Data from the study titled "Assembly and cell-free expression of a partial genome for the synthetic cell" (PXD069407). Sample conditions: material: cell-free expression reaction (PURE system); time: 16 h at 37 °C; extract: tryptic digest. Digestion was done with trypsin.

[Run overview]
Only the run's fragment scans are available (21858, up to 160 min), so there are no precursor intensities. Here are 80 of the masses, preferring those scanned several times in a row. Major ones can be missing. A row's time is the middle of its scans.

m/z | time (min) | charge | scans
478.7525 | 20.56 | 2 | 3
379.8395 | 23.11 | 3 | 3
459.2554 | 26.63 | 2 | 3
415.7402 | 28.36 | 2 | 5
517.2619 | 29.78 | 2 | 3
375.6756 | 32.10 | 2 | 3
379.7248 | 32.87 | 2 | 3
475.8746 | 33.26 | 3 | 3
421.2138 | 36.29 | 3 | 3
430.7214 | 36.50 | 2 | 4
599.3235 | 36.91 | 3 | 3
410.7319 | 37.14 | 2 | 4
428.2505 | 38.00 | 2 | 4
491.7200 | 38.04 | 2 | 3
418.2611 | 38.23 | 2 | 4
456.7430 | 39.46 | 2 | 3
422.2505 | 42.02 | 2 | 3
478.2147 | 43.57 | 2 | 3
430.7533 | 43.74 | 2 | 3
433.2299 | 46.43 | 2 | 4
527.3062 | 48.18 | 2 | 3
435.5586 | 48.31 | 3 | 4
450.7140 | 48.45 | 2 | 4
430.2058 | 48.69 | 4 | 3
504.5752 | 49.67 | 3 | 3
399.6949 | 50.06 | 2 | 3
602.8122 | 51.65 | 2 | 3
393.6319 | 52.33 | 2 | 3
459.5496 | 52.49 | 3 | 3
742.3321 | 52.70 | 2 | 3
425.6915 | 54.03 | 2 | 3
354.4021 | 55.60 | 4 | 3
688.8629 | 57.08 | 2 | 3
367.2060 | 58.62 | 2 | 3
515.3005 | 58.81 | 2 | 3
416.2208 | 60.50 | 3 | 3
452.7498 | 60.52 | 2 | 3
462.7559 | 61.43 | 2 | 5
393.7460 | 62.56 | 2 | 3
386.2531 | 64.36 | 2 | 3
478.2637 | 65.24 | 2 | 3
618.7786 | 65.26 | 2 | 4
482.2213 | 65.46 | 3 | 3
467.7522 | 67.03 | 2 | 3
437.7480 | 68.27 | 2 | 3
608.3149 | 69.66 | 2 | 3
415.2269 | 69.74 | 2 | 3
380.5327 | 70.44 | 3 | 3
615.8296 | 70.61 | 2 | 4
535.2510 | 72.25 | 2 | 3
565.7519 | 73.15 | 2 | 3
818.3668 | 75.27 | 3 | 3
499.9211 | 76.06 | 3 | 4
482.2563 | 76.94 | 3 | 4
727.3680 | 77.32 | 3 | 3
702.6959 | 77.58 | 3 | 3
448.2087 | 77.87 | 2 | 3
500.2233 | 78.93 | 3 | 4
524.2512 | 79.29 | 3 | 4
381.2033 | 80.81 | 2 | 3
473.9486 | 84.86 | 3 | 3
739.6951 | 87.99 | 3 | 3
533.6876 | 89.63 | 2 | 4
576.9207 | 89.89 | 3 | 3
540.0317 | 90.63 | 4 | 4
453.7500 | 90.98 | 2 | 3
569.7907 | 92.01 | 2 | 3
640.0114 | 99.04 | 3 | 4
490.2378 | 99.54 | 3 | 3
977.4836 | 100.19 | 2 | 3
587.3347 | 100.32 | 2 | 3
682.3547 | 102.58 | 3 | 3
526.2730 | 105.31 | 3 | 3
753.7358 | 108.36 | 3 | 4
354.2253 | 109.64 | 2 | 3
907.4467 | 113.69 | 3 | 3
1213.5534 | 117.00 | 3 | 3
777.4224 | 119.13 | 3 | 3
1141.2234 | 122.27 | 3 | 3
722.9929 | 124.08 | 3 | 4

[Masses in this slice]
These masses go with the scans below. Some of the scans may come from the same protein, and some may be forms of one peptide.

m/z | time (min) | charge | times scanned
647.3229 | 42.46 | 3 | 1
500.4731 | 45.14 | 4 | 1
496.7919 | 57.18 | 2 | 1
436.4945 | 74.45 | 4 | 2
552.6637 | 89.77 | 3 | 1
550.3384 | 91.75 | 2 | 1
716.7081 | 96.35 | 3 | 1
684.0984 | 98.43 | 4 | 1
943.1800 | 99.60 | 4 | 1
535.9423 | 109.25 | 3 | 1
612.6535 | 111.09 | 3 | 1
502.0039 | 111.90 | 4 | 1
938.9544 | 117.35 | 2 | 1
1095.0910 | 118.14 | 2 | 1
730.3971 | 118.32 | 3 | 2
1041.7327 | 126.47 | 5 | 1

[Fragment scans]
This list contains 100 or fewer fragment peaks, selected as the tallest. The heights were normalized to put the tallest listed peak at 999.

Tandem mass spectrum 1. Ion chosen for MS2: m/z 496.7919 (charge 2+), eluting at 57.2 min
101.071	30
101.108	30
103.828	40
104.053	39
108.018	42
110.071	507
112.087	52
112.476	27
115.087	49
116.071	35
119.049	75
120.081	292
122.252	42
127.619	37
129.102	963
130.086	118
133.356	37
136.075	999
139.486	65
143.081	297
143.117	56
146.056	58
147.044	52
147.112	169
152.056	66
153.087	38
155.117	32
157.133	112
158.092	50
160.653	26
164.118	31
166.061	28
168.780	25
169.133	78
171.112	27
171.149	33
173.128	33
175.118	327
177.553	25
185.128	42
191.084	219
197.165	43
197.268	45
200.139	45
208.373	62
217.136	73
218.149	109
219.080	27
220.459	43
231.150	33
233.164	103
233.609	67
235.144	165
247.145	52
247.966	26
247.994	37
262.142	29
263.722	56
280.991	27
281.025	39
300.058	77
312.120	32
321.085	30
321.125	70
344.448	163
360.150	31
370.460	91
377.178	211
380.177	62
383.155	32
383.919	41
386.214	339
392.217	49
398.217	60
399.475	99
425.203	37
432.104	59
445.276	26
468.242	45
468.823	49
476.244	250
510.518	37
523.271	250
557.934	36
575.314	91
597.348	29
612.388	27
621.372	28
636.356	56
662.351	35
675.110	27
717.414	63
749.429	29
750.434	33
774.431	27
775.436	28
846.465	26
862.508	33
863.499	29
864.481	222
Fragment assignments: y1+ +K at 147.112; y2+ +A at 218.149; y7+ at 717.414; y8+ +F at 864.481; b6+ at 662.351; b7+ +L at 775.436; b8+ +A at 846.465; y1-H2O+ at 129.102; y1-NH3+ at 130.086; y2-H2O+ at 200.139; a1+ at 101.108; imm. F at 120.081
Candidates, best first:
* KFGSELLAK - 65%

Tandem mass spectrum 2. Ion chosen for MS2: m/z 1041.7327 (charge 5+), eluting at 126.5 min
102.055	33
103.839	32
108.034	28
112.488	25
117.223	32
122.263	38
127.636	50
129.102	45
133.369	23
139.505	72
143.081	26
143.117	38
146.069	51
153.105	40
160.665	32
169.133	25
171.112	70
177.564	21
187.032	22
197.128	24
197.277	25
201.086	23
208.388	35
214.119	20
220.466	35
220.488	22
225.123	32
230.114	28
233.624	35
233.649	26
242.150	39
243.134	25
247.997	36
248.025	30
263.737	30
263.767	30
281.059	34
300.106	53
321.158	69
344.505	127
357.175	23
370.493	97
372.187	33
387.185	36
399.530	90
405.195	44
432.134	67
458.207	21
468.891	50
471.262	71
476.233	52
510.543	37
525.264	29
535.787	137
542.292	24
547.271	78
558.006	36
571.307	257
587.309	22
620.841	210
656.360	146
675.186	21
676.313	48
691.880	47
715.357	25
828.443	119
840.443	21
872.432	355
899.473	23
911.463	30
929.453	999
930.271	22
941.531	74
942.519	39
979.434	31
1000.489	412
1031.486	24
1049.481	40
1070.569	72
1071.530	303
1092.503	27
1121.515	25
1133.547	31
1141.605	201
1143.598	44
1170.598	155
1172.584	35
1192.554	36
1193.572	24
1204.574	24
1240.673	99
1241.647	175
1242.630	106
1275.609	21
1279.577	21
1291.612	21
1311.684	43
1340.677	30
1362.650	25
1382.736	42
Fragment assignments: none
Candidates, best first: no reliable match

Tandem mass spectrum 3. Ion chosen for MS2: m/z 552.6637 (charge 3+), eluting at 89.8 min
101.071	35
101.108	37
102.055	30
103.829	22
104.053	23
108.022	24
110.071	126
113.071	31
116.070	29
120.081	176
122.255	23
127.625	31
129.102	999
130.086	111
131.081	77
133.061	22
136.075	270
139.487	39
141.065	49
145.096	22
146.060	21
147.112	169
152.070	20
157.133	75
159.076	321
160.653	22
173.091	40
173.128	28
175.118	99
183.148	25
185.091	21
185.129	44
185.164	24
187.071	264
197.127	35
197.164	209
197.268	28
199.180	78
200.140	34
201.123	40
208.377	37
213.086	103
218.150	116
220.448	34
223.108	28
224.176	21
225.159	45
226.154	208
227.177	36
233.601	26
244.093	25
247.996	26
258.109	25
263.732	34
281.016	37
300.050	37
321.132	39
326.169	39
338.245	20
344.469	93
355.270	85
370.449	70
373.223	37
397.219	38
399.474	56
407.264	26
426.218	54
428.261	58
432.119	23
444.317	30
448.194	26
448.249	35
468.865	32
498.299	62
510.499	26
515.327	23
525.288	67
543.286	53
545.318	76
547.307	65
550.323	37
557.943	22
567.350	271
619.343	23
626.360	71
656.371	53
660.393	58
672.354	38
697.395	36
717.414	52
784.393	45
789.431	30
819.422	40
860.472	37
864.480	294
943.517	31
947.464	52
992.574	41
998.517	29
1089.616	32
Fragment assignments: y1+ +K at 147.112; y2+ +A at 218.150; y4+ +LL at 444.317; y6+ +SE at 660.393; y7+ +G at 717.414; y8+ +F at 864.480; y9+ +K at 992.574; y10++ +P at 545.318; b3+ +KIL at 355.270; b5+ +PD at 567.350; y1-H2O+ at 129.102; y1-NH3+ at 130.086; y2-H2O+ at 200.140; y2-NH3+ at 201.123; b2-H2O+ at 224.176; b2-NH3+ at 225.159; b3-NH3+ at 338.245; b5-NH3+ at 550.323; a1+ at 101.108; int LPD at 326.169; int PKF at 373.223; imm. E at 102.055; imm. F at 120.081
Candidates, best first:
* KILPDPKFGSELLAK - 99%

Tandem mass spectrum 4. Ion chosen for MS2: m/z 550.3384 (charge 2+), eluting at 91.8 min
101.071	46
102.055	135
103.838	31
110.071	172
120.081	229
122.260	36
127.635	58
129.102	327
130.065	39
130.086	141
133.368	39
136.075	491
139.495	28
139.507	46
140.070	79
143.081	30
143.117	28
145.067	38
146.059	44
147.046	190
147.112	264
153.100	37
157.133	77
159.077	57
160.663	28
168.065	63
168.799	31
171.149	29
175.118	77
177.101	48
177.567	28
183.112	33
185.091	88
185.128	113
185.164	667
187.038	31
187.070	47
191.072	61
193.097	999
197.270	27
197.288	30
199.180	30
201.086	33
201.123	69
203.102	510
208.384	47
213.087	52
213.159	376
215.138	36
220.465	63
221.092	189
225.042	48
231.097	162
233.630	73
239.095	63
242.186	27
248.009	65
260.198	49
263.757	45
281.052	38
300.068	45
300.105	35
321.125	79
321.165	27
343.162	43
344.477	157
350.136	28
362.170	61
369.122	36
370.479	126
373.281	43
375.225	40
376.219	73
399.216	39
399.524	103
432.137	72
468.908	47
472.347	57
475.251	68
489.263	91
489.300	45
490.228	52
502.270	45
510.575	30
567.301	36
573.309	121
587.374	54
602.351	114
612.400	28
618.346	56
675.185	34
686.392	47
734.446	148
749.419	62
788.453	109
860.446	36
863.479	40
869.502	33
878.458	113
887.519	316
Fragment assignments: y1+ +K at 147.112; y4+ +GTA at 376.219; y5+ +I at 489.300; y6+ +E at 618.346; y8+ +GL at 788.453; y9+ +V at 887.519; b2+ +LV at 213.159; y1-H2O+ at 129.102; y1-NH3+ at 130.086; y2-NH3+ at 201.123; y9-H2O+ at 869.502; a2+ at 185.164; imm. E at 102.055
Candidates, best first:
* LVVGLEIGTAK - 99%
Probably mixed in: GYEFINDIK (2+), giving b2+ at 221.092; y2+ at 260.198; b3+ at 350.136; y3+ at 375.225; y4+ at 489.263; y5+ at 602.351; y6+ at 749.419; y7+ at 878.458

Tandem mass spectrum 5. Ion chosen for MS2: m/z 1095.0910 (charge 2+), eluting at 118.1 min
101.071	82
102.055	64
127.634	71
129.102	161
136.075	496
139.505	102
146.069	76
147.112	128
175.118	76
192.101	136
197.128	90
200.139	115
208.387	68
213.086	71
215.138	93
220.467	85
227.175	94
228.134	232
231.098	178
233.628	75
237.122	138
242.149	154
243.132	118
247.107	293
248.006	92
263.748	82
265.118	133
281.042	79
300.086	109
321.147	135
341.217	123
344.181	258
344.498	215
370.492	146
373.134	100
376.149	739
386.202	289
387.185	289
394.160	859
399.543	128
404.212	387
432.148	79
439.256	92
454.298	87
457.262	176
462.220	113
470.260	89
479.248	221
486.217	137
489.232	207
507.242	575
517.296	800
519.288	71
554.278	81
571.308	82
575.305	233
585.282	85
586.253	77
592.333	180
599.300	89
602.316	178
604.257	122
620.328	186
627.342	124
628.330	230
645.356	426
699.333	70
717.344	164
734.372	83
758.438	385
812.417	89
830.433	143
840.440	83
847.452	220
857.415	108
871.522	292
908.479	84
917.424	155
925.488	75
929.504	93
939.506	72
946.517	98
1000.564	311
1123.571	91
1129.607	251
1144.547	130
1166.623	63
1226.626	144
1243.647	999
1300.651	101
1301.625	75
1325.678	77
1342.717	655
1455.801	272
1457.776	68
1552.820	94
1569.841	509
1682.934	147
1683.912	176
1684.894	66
Fragment assignments: y1+ +K at 147.112; y3+ +QE at 404.212; y4+ +L at 517.296; y5+ +Q at 645.356; y6+ +L at 758.438; y7+ +I at 871.522; y8+ +E at 1000.564; y9+ +E at 1129.607; y10+ +N at 1243.647; y11+ +V at 1342.717; y12+ +L at 1455.801; y13+ +N at 1569.841; y14+ +L at 1682.934; b2+ +YT at 265.118; b3+ +E at 394.160; b4+ +L at 507.242; b5+ +L at 620.328; b6+ +N at 734.372; b7+ +L at 847.452; b8+ +V at 946.517; y1-H2O+ at 129.102; y3-H2O+ at 386.202; y3-NH3+ at 387.185; y5-H2O+ at 627.342; y5-NH3+ at 628.330; y10-NH3+ at 1226.626; y11-NH3+ at 1325.678; y13-NH3+ at 1552.820; b2-H2O+ at 247.107; b3-H2O+ at 376.149; b4-H2O+ at 489.232; b5-H2O+ at 602.316; b6-NH3+ at 717.344; b7-NH3+ at 830.433; b8-NH3+ at 929.504; b11-NH3+ at 1301.625; a2+ at 237.122; a4+ at 479.248; a5+ at 592.333; int LN-CO at 200.139; int TE-H2O at 213.086; int EL-CO at 215.138; int LL at 227.175; int LN at 228.134; int TE at 231.098; int LQ at 242.149; int EL at 243.132; int LLN at 341.217; int TEL at 344.181; int NEE at 373.134; int LLNL at 454.298; int TELL at 457.262; int ELLN at 470.260; int NEEI at 486.217; imm. Q at 101.071; imm. E at 102.055; imm. Y at 136.075
Candidates, best first:
* YTELLNLVNEEILQLQEK - 99%

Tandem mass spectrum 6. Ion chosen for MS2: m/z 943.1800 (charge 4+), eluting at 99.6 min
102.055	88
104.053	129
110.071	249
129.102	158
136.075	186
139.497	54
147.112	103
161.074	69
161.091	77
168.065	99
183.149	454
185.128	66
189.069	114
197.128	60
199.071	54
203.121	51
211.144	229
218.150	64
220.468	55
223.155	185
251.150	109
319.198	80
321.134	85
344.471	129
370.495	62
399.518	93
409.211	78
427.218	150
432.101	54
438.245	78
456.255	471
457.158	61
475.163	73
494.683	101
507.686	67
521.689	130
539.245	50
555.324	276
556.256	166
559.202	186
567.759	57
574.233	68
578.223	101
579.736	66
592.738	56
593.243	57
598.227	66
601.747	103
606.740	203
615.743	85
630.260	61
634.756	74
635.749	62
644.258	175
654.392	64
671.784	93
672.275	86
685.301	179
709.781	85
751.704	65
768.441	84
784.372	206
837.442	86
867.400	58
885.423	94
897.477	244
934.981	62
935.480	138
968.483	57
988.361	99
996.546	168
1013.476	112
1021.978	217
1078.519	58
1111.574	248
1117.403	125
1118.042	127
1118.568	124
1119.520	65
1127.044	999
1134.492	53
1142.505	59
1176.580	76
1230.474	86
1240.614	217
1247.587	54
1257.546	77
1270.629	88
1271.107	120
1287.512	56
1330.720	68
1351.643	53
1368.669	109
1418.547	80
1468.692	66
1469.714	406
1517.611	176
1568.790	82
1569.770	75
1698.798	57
Fragment assignments: y1+ +K at 147.112; y2+ +A at 218.150; y3+ +T at 319.198; y4+ +H at 456.255; y5+ +V at 555.324; y6+ +V at 654.392; y7+ +N at 768.441; y8+ +E at 897.477; y9+ +V at 996.546; y10+ +D at 1111.574; y11+ +E at 1240.614; y12+ +Q at 1368.669; y13+ +T at 1469.714; y14+ +V at 1568.790; y18++ at 1021.978; y19++ +I at 1078.519; y20++ +P at 1127.044; y20+++ at 751.704; y21++ +V at 1176.580; b2+ +HI at 251.150; b6+ at 988.361; b6++ at 494.683; b7+ +E at 1117.403; b7++ at 559.202; b8+ +I at 1230.474; b8++ at 615.743; b9+ +G at 1287.512; b9++ at 644.258; b10+ +M at 1418.547; b10++ at 709.781; b11+ +V at 1517.611; y1-H2O+ at 129.102; y4-H2O+ at 438.245; y12-NH3+ at 1351.643; y20-H2O++ at 1118.042; b8-H2O++ at 606.740; b9-NH3++ at 635.749; a2+ at 223.155; int GM-CO at 161.074; int PI-CO at 183.149; int GM at 189.069; int VP at 197.128; int PI at 211.144; int PISE at 427.218; int SEEE at 475.163; int PISEEE at 685.301; imm. E at 102.055; imm. M at 104.053; imm. H at 110.071
Candidates, best first:
* HISC[Glutathione]QNEIGMVPISEEEVTQEDVENVVHTAK - 85%

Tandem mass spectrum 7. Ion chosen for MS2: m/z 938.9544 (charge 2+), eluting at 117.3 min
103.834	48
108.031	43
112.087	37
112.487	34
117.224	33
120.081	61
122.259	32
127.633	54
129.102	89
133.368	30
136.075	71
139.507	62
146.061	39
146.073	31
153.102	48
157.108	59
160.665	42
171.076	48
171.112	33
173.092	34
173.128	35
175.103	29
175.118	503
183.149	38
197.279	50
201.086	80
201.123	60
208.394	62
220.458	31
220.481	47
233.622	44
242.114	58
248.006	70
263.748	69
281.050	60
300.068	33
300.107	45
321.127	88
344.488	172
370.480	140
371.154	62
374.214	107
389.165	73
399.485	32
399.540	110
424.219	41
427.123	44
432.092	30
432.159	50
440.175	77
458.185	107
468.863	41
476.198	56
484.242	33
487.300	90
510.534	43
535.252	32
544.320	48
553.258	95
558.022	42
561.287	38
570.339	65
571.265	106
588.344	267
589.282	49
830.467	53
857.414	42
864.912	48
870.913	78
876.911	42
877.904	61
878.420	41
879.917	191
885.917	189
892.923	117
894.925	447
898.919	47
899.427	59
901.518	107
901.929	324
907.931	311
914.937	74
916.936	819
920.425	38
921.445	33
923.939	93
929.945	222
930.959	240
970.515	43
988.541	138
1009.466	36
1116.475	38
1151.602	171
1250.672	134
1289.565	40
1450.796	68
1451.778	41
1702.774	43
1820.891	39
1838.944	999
Fragment assignments: y1+ +R at 175.118; y3+ +AQ at 374.214; y4+ +L at 487.300; y5+ +T at 588.344; y7+ +LE at 830.467; y8+ +A at 901.518; y9+ +S at 988.541; y10+ +Y at 1151.602; y11+ +V at 1250.672; y13+ +SI at 1450.796; b4+ at 427.123; b12+ at 1289.565; b16+ at 1702.774; y1-H2O+ at 157.108; y5-H2O+ at 570.339; y9-H2O+ at 970.515; b2-H2O+ at 171.076; b3-H2O+ at 242.114; prec-H2O++ at 929.945; imm. R-NH3 at 112.087; imm. Y at 136.075
Candidates, best first:
* STAESIVYSALETLAQR + a potassium ion in place of a proton (+37.956 Da) (site open) - 90%

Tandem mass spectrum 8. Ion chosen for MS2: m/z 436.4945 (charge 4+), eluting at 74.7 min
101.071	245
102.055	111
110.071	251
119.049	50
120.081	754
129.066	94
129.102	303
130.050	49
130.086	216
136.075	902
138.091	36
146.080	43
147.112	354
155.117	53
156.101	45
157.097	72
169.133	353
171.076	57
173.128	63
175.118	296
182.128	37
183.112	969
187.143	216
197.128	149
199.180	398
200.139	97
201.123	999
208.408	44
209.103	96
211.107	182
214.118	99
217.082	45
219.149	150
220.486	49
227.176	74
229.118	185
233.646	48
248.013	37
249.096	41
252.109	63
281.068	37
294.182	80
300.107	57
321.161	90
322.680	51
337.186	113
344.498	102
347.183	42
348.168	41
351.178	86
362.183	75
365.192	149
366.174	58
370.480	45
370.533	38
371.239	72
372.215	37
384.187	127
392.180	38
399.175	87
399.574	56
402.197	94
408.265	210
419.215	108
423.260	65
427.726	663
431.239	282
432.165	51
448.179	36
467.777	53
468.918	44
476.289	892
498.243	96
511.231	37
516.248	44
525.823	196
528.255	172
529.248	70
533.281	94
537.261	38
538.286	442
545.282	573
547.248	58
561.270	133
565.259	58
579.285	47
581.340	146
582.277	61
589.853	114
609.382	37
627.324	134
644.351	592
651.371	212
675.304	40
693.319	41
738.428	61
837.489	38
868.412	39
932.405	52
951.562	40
Fragment assignments: y1+ +R at 175.118; y3+ +PV at 371.239; y8+ at 951.562; y8++ at 476.289; y9++ +V at 525.823; y10++ +Q at 589.853; b2+ +VG at 157.097; b3+ +G at 214.118; b5+ +ST at 402.197; b6+ +Y at 565.259; b7+ +Q at 693.319; y5-NH3+ at 609.382; y6-NH3+ at 738.428; y7-NH3+ at 837.489; y8-NH3++ at 467.777; y10-NH3++ at 581.340; b5-H2O+ at 384.187; b6-H2O+ at 547.248; b7-H2O+ at 675.304; a2+ at 129.102; a6+ at 537.261; imm. Q at 101.071; imm. E at 102.055; imm. Y at 136.075
Candidates, best first:
* VGGSTYQVPVEVRPVR - 99%

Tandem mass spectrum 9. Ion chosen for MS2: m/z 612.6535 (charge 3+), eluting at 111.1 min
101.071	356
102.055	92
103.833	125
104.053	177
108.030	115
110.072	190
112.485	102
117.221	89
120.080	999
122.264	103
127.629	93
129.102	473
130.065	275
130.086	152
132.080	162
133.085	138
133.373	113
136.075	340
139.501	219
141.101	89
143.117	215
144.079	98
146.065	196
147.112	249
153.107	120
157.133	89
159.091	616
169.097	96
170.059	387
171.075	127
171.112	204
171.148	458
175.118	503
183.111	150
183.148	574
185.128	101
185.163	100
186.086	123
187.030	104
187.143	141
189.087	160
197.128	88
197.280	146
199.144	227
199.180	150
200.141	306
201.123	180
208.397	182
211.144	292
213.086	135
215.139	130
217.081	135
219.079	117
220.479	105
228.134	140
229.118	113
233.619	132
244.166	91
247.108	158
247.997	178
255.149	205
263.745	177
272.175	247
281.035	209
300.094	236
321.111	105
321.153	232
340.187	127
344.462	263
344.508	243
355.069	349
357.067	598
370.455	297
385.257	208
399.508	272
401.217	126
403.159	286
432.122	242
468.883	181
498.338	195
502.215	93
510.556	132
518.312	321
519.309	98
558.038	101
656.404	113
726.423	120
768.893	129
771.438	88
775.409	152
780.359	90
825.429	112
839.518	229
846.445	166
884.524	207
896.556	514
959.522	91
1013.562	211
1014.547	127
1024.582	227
Fragment assignments: none
Candidates, best first: not identified

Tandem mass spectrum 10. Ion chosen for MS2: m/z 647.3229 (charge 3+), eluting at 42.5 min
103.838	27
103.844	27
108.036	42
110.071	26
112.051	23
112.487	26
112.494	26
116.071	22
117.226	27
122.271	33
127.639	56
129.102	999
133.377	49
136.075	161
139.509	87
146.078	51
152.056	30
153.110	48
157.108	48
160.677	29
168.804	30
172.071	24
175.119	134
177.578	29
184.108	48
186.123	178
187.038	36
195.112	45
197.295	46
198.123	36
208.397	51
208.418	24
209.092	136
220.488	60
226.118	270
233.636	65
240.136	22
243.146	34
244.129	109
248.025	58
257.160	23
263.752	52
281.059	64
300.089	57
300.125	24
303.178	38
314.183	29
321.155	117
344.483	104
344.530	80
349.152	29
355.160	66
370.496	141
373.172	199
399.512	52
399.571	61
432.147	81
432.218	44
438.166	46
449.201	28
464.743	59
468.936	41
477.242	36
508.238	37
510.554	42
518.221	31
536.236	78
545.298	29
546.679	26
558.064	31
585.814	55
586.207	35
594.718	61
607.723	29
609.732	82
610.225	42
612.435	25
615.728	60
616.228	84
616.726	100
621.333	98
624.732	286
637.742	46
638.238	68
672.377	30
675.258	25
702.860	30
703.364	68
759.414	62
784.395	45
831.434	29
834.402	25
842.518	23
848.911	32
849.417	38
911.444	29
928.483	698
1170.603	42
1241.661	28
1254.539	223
Fragment assignments: y1+ +R at 175.119; y2+ +Q at 303.178; y3+ +E at 432.218; y4+ +I at 545.298; y6+ +GT at 703.364; y7+ +Q at 831.434; y8+ +P at 928.483; y8++ at 464.743; y11+ +GGK at 1170.603; y11++ at 585.814; y12+ +A at 1241.661; y12++ at 621.333; y13++ +Y at 702.860; y14++ +Y at 784.395; y15++ +E at 848.911; b2+ +DK at 244.129; b3+ +E at 373.172; b4+ +Y at 536.236; y1-H2O+ at 157.108; y8-NH3+ at 911.444; b2-H2O+ at 226.118; b3-H2O+ at 355.160; b4-H2O+ at 518.221; a4+ at 508.238; int GGK at 243.146; int AGGK at 314.183; int YAGG at 349.152; imm. Y at 136.075; y15++ isotope at 849.417
Candidates, best first:
* DKEYYAGGKPQGTIEQR - 99%

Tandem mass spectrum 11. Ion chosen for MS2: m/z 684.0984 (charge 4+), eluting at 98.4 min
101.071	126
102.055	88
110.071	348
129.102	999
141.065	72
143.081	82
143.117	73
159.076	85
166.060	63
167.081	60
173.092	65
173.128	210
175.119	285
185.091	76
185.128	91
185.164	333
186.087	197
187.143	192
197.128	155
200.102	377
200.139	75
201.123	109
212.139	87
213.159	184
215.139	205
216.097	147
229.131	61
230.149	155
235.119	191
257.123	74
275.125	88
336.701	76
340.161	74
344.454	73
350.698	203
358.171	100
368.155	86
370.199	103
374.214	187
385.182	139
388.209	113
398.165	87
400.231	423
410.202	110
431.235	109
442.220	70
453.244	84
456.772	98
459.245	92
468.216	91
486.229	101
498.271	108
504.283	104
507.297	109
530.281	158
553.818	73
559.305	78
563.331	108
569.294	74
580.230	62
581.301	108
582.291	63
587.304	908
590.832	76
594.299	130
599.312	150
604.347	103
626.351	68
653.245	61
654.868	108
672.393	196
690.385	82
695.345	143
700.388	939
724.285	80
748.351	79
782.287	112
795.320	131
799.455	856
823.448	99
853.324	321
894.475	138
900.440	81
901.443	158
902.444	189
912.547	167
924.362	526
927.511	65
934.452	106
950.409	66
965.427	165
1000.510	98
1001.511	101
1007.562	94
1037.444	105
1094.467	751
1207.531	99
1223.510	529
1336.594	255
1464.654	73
Fragment assignments: y1+ +R at 175.119; y3+ +AQ at 374.214; y4+ +C[Glutathione] at 782.287; y5+ +A at 853.324; y6+ +A at 924.362; y7+ +L at 1037.444; y8+ +G at 1094.467; y9+ +E at 1223.510; y10+ +I at 1336.594; y11+ +Q at 1464.654; b2+ +HH at 275.125; b3+ +L at 388.209; b4+ +A at 459.245; b5+ +A at 530.281; b6+ +G at 587.304; b7+ +I at 700.388; b7++ at 350.698; b8+ +V at 799.455; b8++ at 400.231; b9+ +L at 912.547; b9++ at 456.772; b10++ +T at 507.297; b16+++ at 504.283; b3-H2O+ at 370.199; b6-H2O+ at 569.294; b13-H2O++ at 590.832; b14-H2O++ at 626.351; b15-H2O++ at 690.385; a6+ at 559.305; a7+ at 672.393; int TG-H2O at 141.065; int AA at 143.081; int TG at 159.076; int LA at 185.128; int IV-CO at 185.164; int GGA at 186.087; int LT-CO at 187.143; int LT-H2O at 197.128; int AQ at 200.102; int IV at 213.159; int LT at 215.139; int TGG at 216.097; int GGAA at 257.123; imm. Q at 101.071; imm. E at 102.055; imm. H at 110.071
Candidates, best first:
* HHLAAGIVLTGGAAQIEGLAAC[Glutathione]AQR - 90%

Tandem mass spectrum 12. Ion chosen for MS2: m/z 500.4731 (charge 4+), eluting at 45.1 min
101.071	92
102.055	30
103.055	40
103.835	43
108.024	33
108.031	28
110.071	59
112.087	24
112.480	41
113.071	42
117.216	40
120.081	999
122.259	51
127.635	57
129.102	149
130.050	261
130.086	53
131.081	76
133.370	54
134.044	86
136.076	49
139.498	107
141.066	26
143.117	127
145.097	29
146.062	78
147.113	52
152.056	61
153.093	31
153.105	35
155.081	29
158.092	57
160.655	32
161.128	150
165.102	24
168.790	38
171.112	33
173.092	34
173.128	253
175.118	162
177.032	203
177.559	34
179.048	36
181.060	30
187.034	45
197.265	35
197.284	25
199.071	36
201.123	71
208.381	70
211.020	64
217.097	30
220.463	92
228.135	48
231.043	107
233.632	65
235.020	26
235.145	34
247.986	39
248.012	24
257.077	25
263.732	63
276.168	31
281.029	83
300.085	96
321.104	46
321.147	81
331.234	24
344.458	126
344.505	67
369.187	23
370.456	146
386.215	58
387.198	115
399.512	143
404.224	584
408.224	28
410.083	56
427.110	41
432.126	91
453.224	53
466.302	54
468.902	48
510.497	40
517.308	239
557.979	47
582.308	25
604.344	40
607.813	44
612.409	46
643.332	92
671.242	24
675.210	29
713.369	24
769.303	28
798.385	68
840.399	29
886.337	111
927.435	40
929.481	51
Fragment assignments: none
Candidates, best first: no confident match

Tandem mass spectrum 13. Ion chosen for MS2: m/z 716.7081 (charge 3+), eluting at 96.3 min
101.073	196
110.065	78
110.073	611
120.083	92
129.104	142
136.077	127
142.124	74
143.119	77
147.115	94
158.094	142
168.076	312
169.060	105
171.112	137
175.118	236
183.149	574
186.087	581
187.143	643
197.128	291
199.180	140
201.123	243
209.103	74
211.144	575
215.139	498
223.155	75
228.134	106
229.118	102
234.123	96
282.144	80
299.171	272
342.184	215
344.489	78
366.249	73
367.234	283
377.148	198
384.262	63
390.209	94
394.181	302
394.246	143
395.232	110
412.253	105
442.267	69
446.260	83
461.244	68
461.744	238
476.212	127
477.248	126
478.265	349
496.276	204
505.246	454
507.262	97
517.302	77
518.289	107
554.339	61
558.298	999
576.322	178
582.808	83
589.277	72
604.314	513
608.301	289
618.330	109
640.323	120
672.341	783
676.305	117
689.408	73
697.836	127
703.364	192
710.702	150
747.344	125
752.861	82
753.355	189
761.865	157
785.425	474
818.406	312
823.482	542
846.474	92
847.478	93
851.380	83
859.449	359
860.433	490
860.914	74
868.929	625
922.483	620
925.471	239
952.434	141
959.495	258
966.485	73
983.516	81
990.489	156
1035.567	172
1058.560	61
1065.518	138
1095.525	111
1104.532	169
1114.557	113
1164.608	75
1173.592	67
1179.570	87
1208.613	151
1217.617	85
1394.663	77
Fragment assignments: y1+ +R at 175.118; y3+ +QS at 390.209; y4+ +A at 461.244; y5+ +P at 558.298; y6+ +N at 672.341; y7+ +I at 785.425; y8+ +H at 922.483; y8++ at 461.744; y9+ +L at 1035.567; y9++ at 518.289; y10+ +E at 1164.608; y10++ at 582.808; y11++ +D at 640.323; y12+ +D at 1394.663; y12++ at 697.836; y13++ +Q at 761.865; y14++ +L at 818.406; y15++ +T at 868.929; y16++ +I at 925.471; b2+ +QG at 186.087; b3+ +L at 299.171; b4+ +I at 412.253; y13-H2O++ at 752.861; y13-NH3++ at 753.355; b2-H2O+ at 168.076; b2-NH3+ at 169.060; b3-NH3+ at 282.144; b4-H2O+ at 394.246; b4-NH3+ at 395.232; b5-NH3+ at 496.276; b9-H2O+ at 966.485; b10-H2O+ at 1095.525; b11-H2O+ at 1208.613; a2+ at 158.094; a4+ at 384.262; prec-H2O+++ at 710.702; int GL-CO at 143.119; int GL at 171.112; int IT-CO at 187.143; int IT-H2O at 197.128; int IT at 215.139; int IN at 228.134; imm. H at 110.073
Candidates, best first:
* QGLITLQDDELHINPAQSR - 75%

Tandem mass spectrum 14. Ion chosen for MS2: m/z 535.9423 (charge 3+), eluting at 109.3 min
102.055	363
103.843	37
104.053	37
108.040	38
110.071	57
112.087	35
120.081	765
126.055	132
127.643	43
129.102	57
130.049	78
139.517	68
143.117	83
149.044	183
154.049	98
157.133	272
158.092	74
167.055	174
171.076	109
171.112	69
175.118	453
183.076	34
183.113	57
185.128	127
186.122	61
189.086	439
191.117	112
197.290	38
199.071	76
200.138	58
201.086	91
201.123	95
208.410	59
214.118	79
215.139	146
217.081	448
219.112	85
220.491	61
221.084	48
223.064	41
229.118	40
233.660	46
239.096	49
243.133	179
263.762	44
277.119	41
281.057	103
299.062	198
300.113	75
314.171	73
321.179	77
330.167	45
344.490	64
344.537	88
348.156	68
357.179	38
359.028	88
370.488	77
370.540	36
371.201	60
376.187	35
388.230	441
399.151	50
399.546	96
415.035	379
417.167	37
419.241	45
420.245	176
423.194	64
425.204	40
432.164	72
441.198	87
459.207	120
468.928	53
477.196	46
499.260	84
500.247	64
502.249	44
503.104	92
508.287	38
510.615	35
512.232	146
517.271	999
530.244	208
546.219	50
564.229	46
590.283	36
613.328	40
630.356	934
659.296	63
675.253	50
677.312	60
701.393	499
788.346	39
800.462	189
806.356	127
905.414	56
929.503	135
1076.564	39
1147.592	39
Fragment assignments: y1+ +R at 175.118; y3+ +NV at 388.230; y4+ +E at 517.271; y5+ +L at 630.356; y6+ +A at 701.393; y7+ +V at 800.462; y8+ +E at 929.503; y9+ +F at 1076.564; b2+ +SE at 217.081; b3+ +L at 330.167; b4+ +E at 459.207; b5+ +A at 530.244; b6+ +F at 677.312; b7+ +E at 806.356; b8+ +V at 905.414; y1-NH3+ at 158.092; y3-NH3+ at 371.201; y4-H2O+ at 499.260; y4-NH3+ at 500.247; y5-NH3+ at 613.328; b2-H2O+ at 199.071; b4-H2O+ at 441.198; b5-H2O+ at 512.232; b6-H2O+ at 659.296; b7-H2O+ at 788.346; a2+ at 189.086; a5+ at 502.249; int VA-CO at 143.117; int AL-CO at 157.133; int VA at 171.112; int EA-H2O at 183.076; int AL at 185.128; int NV-CO at 186.122; int AF-CO at 191.117; int EA at 201.086; int EV-CO at 201.123; int NV at 214.118; int EL-CO at 215.139; int AF at 219.112; int EV at 229.118; int EL at 243.133; int FE at 277.119; int LEA at 314.171; int EAF at 348.156; int FEV at 376.187; int EAFE at 477.196; imm. E at 102.055; imm. R-NH3 at 112.087; imm. F at 120.081
Candidates, best first:
* SELEAFEVALENVR - 99%

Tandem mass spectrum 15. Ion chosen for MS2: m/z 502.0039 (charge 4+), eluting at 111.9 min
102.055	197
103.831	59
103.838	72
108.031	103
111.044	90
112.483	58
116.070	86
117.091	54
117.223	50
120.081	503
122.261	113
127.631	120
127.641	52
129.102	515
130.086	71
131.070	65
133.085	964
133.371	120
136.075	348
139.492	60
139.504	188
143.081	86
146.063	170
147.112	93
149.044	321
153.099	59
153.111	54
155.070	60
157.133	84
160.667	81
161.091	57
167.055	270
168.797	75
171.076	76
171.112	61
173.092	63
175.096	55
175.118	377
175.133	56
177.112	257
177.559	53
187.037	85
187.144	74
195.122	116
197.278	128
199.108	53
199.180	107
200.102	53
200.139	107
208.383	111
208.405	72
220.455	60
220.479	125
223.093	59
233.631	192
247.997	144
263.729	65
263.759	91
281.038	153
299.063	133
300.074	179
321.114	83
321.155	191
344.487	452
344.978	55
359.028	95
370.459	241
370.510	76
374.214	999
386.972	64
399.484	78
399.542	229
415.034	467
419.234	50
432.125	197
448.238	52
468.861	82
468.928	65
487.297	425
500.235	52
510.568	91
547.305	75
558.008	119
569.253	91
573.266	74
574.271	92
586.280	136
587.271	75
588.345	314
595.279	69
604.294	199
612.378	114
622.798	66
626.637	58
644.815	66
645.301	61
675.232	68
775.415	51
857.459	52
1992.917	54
Fragment assignments: y1+ +R at 175.118; y3+ +AQ at 374.214; y4+ +L at 487.297; y5+ +T at 588.345; y10++ at 595.279; y11++ +V at 644.815; b6+ at 604.294; b2-NH3+ at 199.108; b5-NH3+ at 500.235; b6-H2O+ at 586.280; b6-NH3+ at 587.271; imm. E at 102.055; imm. Y at 136.075
Candidates, best first:
* KSTAESIVYSALETLAQR and a calcium ion in place of two protons (+37.947 Da), position not fixed by the fragments - 40%

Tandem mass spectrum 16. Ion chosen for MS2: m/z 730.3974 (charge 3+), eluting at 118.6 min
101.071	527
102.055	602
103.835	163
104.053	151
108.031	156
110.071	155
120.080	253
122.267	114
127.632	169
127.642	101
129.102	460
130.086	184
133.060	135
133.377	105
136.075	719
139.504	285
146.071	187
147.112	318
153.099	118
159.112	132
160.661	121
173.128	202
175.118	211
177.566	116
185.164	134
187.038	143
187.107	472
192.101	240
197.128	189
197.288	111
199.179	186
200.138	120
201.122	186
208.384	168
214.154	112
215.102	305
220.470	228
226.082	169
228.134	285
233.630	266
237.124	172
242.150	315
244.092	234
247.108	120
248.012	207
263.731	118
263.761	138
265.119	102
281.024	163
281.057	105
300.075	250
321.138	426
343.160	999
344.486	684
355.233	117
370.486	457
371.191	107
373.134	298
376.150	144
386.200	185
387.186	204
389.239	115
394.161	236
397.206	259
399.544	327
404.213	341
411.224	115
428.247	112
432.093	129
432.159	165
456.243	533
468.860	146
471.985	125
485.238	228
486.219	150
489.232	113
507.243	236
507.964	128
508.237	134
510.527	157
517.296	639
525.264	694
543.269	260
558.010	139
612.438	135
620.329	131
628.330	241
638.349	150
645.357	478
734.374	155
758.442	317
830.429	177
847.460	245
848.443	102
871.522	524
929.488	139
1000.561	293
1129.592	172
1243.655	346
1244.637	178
The same neutral mass as scan 5, at another charge and at about the same time. Recurring here: scan 5's y3+, y4+, y5+, y6+, y7+, y8+, y9+ and y10+.
Fragment assignments: y1+ +K at 147.112; y3+ +QE at 404.213; y4+ +L at 517.296; y5+ +Q at 645.357; y6+ +L at 758.442; y7+ +I at 871.522; y8+ +E at 1000.561; y9+ +E at 1129.592; y10+ +N at 1243.655; b2+ +YT at 265.119; b3+ +E at 394.161; b4+ +L at 507.243; b5+ +L at 620.329; b6+ +N at 734.374; b7+ +L at 847.460; y1-H2O+ at 129.102; y1-NH3+ at 130.086; y3-H2O+ at 386.200; y3-NH3+ at 387.186; y5-NH3+ at 628.330; b2-H2O+ at 247.108; b3-H2O+ at 376.150; b4-H2O+ at 489.232; b7-NH3+ at 830.429; b8-NH3+ at 929.488; a2+ at 237.124; int VNE at 343.160; int ILQ at 355.233; int LQE at 371.191; int NEE at 373.134; int LVNE at 456.243; int NEEI at 486.219; imm. Q at 101.071; imm. E at 102.055; imm. Y at 136.075
Candidates, best first:
* YTELLNLVNEEILQLQEK - 99%

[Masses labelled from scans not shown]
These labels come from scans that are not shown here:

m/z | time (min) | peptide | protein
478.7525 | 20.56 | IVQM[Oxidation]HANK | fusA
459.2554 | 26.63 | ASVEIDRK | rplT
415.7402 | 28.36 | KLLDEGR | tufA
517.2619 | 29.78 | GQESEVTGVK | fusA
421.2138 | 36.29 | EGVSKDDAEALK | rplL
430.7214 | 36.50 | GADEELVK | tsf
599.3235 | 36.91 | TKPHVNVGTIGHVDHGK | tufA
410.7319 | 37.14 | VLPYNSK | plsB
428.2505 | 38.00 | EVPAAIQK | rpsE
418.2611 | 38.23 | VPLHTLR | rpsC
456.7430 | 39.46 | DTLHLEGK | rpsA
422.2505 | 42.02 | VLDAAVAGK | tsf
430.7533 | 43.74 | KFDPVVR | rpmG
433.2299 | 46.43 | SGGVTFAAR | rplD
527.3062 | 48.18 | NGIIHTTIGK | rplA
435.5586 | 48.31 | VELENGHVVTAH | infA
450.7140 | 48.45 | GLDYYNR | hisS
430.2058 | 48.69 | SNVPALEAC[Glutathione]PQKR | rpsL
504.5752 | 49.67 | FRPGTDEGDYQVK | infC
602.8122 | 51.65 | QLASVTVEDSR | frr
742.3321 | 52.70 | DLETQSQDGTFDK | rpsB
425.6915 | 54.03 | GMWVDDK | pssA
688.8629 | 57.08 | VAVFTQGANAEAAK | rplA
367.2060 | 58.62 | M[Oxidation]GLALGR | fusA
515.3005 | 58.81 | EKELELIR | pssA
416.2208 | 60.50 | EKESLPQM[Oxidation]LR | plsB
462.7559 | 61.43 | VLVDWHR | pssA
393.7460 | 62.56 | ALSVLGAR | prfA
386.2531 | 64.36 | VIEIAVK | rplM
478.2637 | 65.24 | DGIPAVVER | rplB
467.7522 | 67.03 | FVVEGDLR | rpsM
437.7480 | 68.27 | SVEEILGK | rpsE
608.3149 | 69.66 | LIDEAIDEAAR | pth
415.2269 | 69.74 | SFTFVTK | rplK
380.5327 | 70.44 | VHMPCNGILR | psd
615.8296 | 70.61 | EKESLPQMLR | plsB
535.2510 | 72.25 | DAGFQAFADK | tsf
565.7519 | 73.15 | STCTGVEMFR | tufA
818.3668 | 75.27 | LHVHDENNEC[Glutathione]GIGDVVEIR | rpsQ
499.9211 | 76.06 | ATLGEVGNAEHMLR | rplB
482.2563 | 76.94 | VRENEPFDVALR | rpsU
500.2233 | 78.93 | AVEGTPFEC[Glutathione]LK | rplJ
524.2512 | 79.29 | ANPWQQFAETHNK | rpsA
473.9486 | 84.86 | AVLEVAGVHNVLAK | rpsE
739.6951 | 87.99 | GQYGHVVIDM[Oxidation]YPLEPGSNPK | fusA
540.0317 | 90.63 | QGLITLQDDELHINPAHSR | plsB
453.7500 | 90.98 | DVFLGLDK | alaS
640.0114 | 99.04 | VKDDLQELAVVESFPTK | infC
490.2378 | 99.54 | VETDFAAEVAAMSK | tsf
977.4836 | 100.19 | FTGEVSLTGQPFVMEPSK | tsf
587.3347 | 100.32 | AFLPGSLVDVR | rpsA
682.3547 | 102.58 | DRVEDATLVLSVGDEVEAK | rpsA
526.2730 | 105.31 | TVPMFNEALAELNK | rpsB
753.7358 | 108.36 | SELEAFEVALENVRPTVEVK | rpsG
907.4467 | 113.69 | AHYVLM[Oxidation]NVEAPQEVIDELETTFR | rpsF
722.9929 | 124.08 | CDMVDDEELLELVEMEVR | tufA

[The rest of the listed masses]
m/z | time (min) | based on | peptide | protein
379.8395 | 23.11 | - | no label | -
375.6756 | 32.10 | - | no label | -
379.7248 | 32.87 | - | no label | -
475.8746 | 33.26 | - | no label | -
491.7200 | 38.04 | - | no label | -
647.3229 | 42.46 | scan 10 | DKEYYAGGKPQGTIEQR | Primer terminal protein (P03681)
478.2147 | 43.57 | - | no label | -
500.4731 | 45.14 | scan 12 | no label | -
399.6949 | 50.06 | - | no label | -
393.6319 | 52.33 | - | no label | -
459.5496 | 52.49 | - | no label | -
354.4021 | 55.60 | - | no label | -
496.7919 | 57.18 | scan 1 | KFGSELLAK (uncertain) | rpsG, if the peptide is right
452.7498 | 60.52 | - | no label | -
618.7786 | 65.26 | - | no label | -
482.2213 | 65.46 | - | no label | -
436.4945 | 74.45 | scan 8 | VGGSTYQVPVEVRPVR | rpsG
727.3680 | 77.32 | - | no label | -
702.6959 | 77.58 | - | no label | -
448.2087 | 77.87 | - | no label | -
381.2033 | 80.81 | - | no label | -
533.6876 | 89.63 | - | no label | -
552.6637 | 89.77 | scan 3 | KILPDPKFGSELLAK | rpsG
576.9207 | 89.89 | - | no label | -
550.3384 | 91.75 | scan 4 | LVVGLEIGTAK | ftsA
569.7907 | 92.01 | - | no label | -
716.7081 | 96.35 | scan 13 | QGLITLQDDELHINPAQSR (uncertain) | -
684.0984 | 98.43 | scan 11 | HHLAAGIVLTGGAAQIEGLAAC[Glutathione]AQR | ftsA
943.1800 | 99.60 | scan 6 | HISC[Glutathione]QNEIGMVPISEEEVTQEDVENVVHTAK | ftsA
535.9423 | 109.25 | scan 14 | SELEAFEVALENVR | rpsG
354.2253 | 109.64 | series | probably an ethoxylated polymer, in a series 44.026 Da apart in neutral mass | -
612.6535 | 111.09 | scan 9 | no label | -
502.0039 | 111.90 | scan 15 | KSTAESIVYSALETLAQR, carrying a calcium ion in place of two protons (+37.947 Da) at an undetermined site (only a guess) | rpsG, if the peptide is right
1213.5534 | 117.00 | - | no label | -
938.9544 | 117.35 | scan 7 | STAESIVYSALETLAQR and a potassium ion in place of a proton (+37.956 Da), position not fixed by the fragments | rpsG
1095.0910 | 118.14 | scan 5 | YTELLNLVNEEILQLQEK | ftsA
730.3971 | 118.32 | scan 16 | YTELLNLVNEEILQLQEK | ftsA
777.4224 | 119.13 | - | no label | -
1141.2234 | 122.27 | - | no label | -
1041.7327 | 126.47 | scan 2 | no label | -

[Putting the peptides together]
- Scans 3, 7, 8 and 14: 4 peptides of Small ribosomal subunit protein uS7 (rpsG, P02359, Escherichia coli). These scans cover residues 11-25, 37-53, 57-70 and 80-95 of its 179 residues. Scans 1 and 15 may belong here too.
- Scans 4, 5, 6, 11 and 16: 4 peptides of Cell division protein FtsA (ftsA, P0ABH2, Escherichia coli). These scans cover residues 9-19, 87-117, 301-318 and 326-350 of its 420 residues.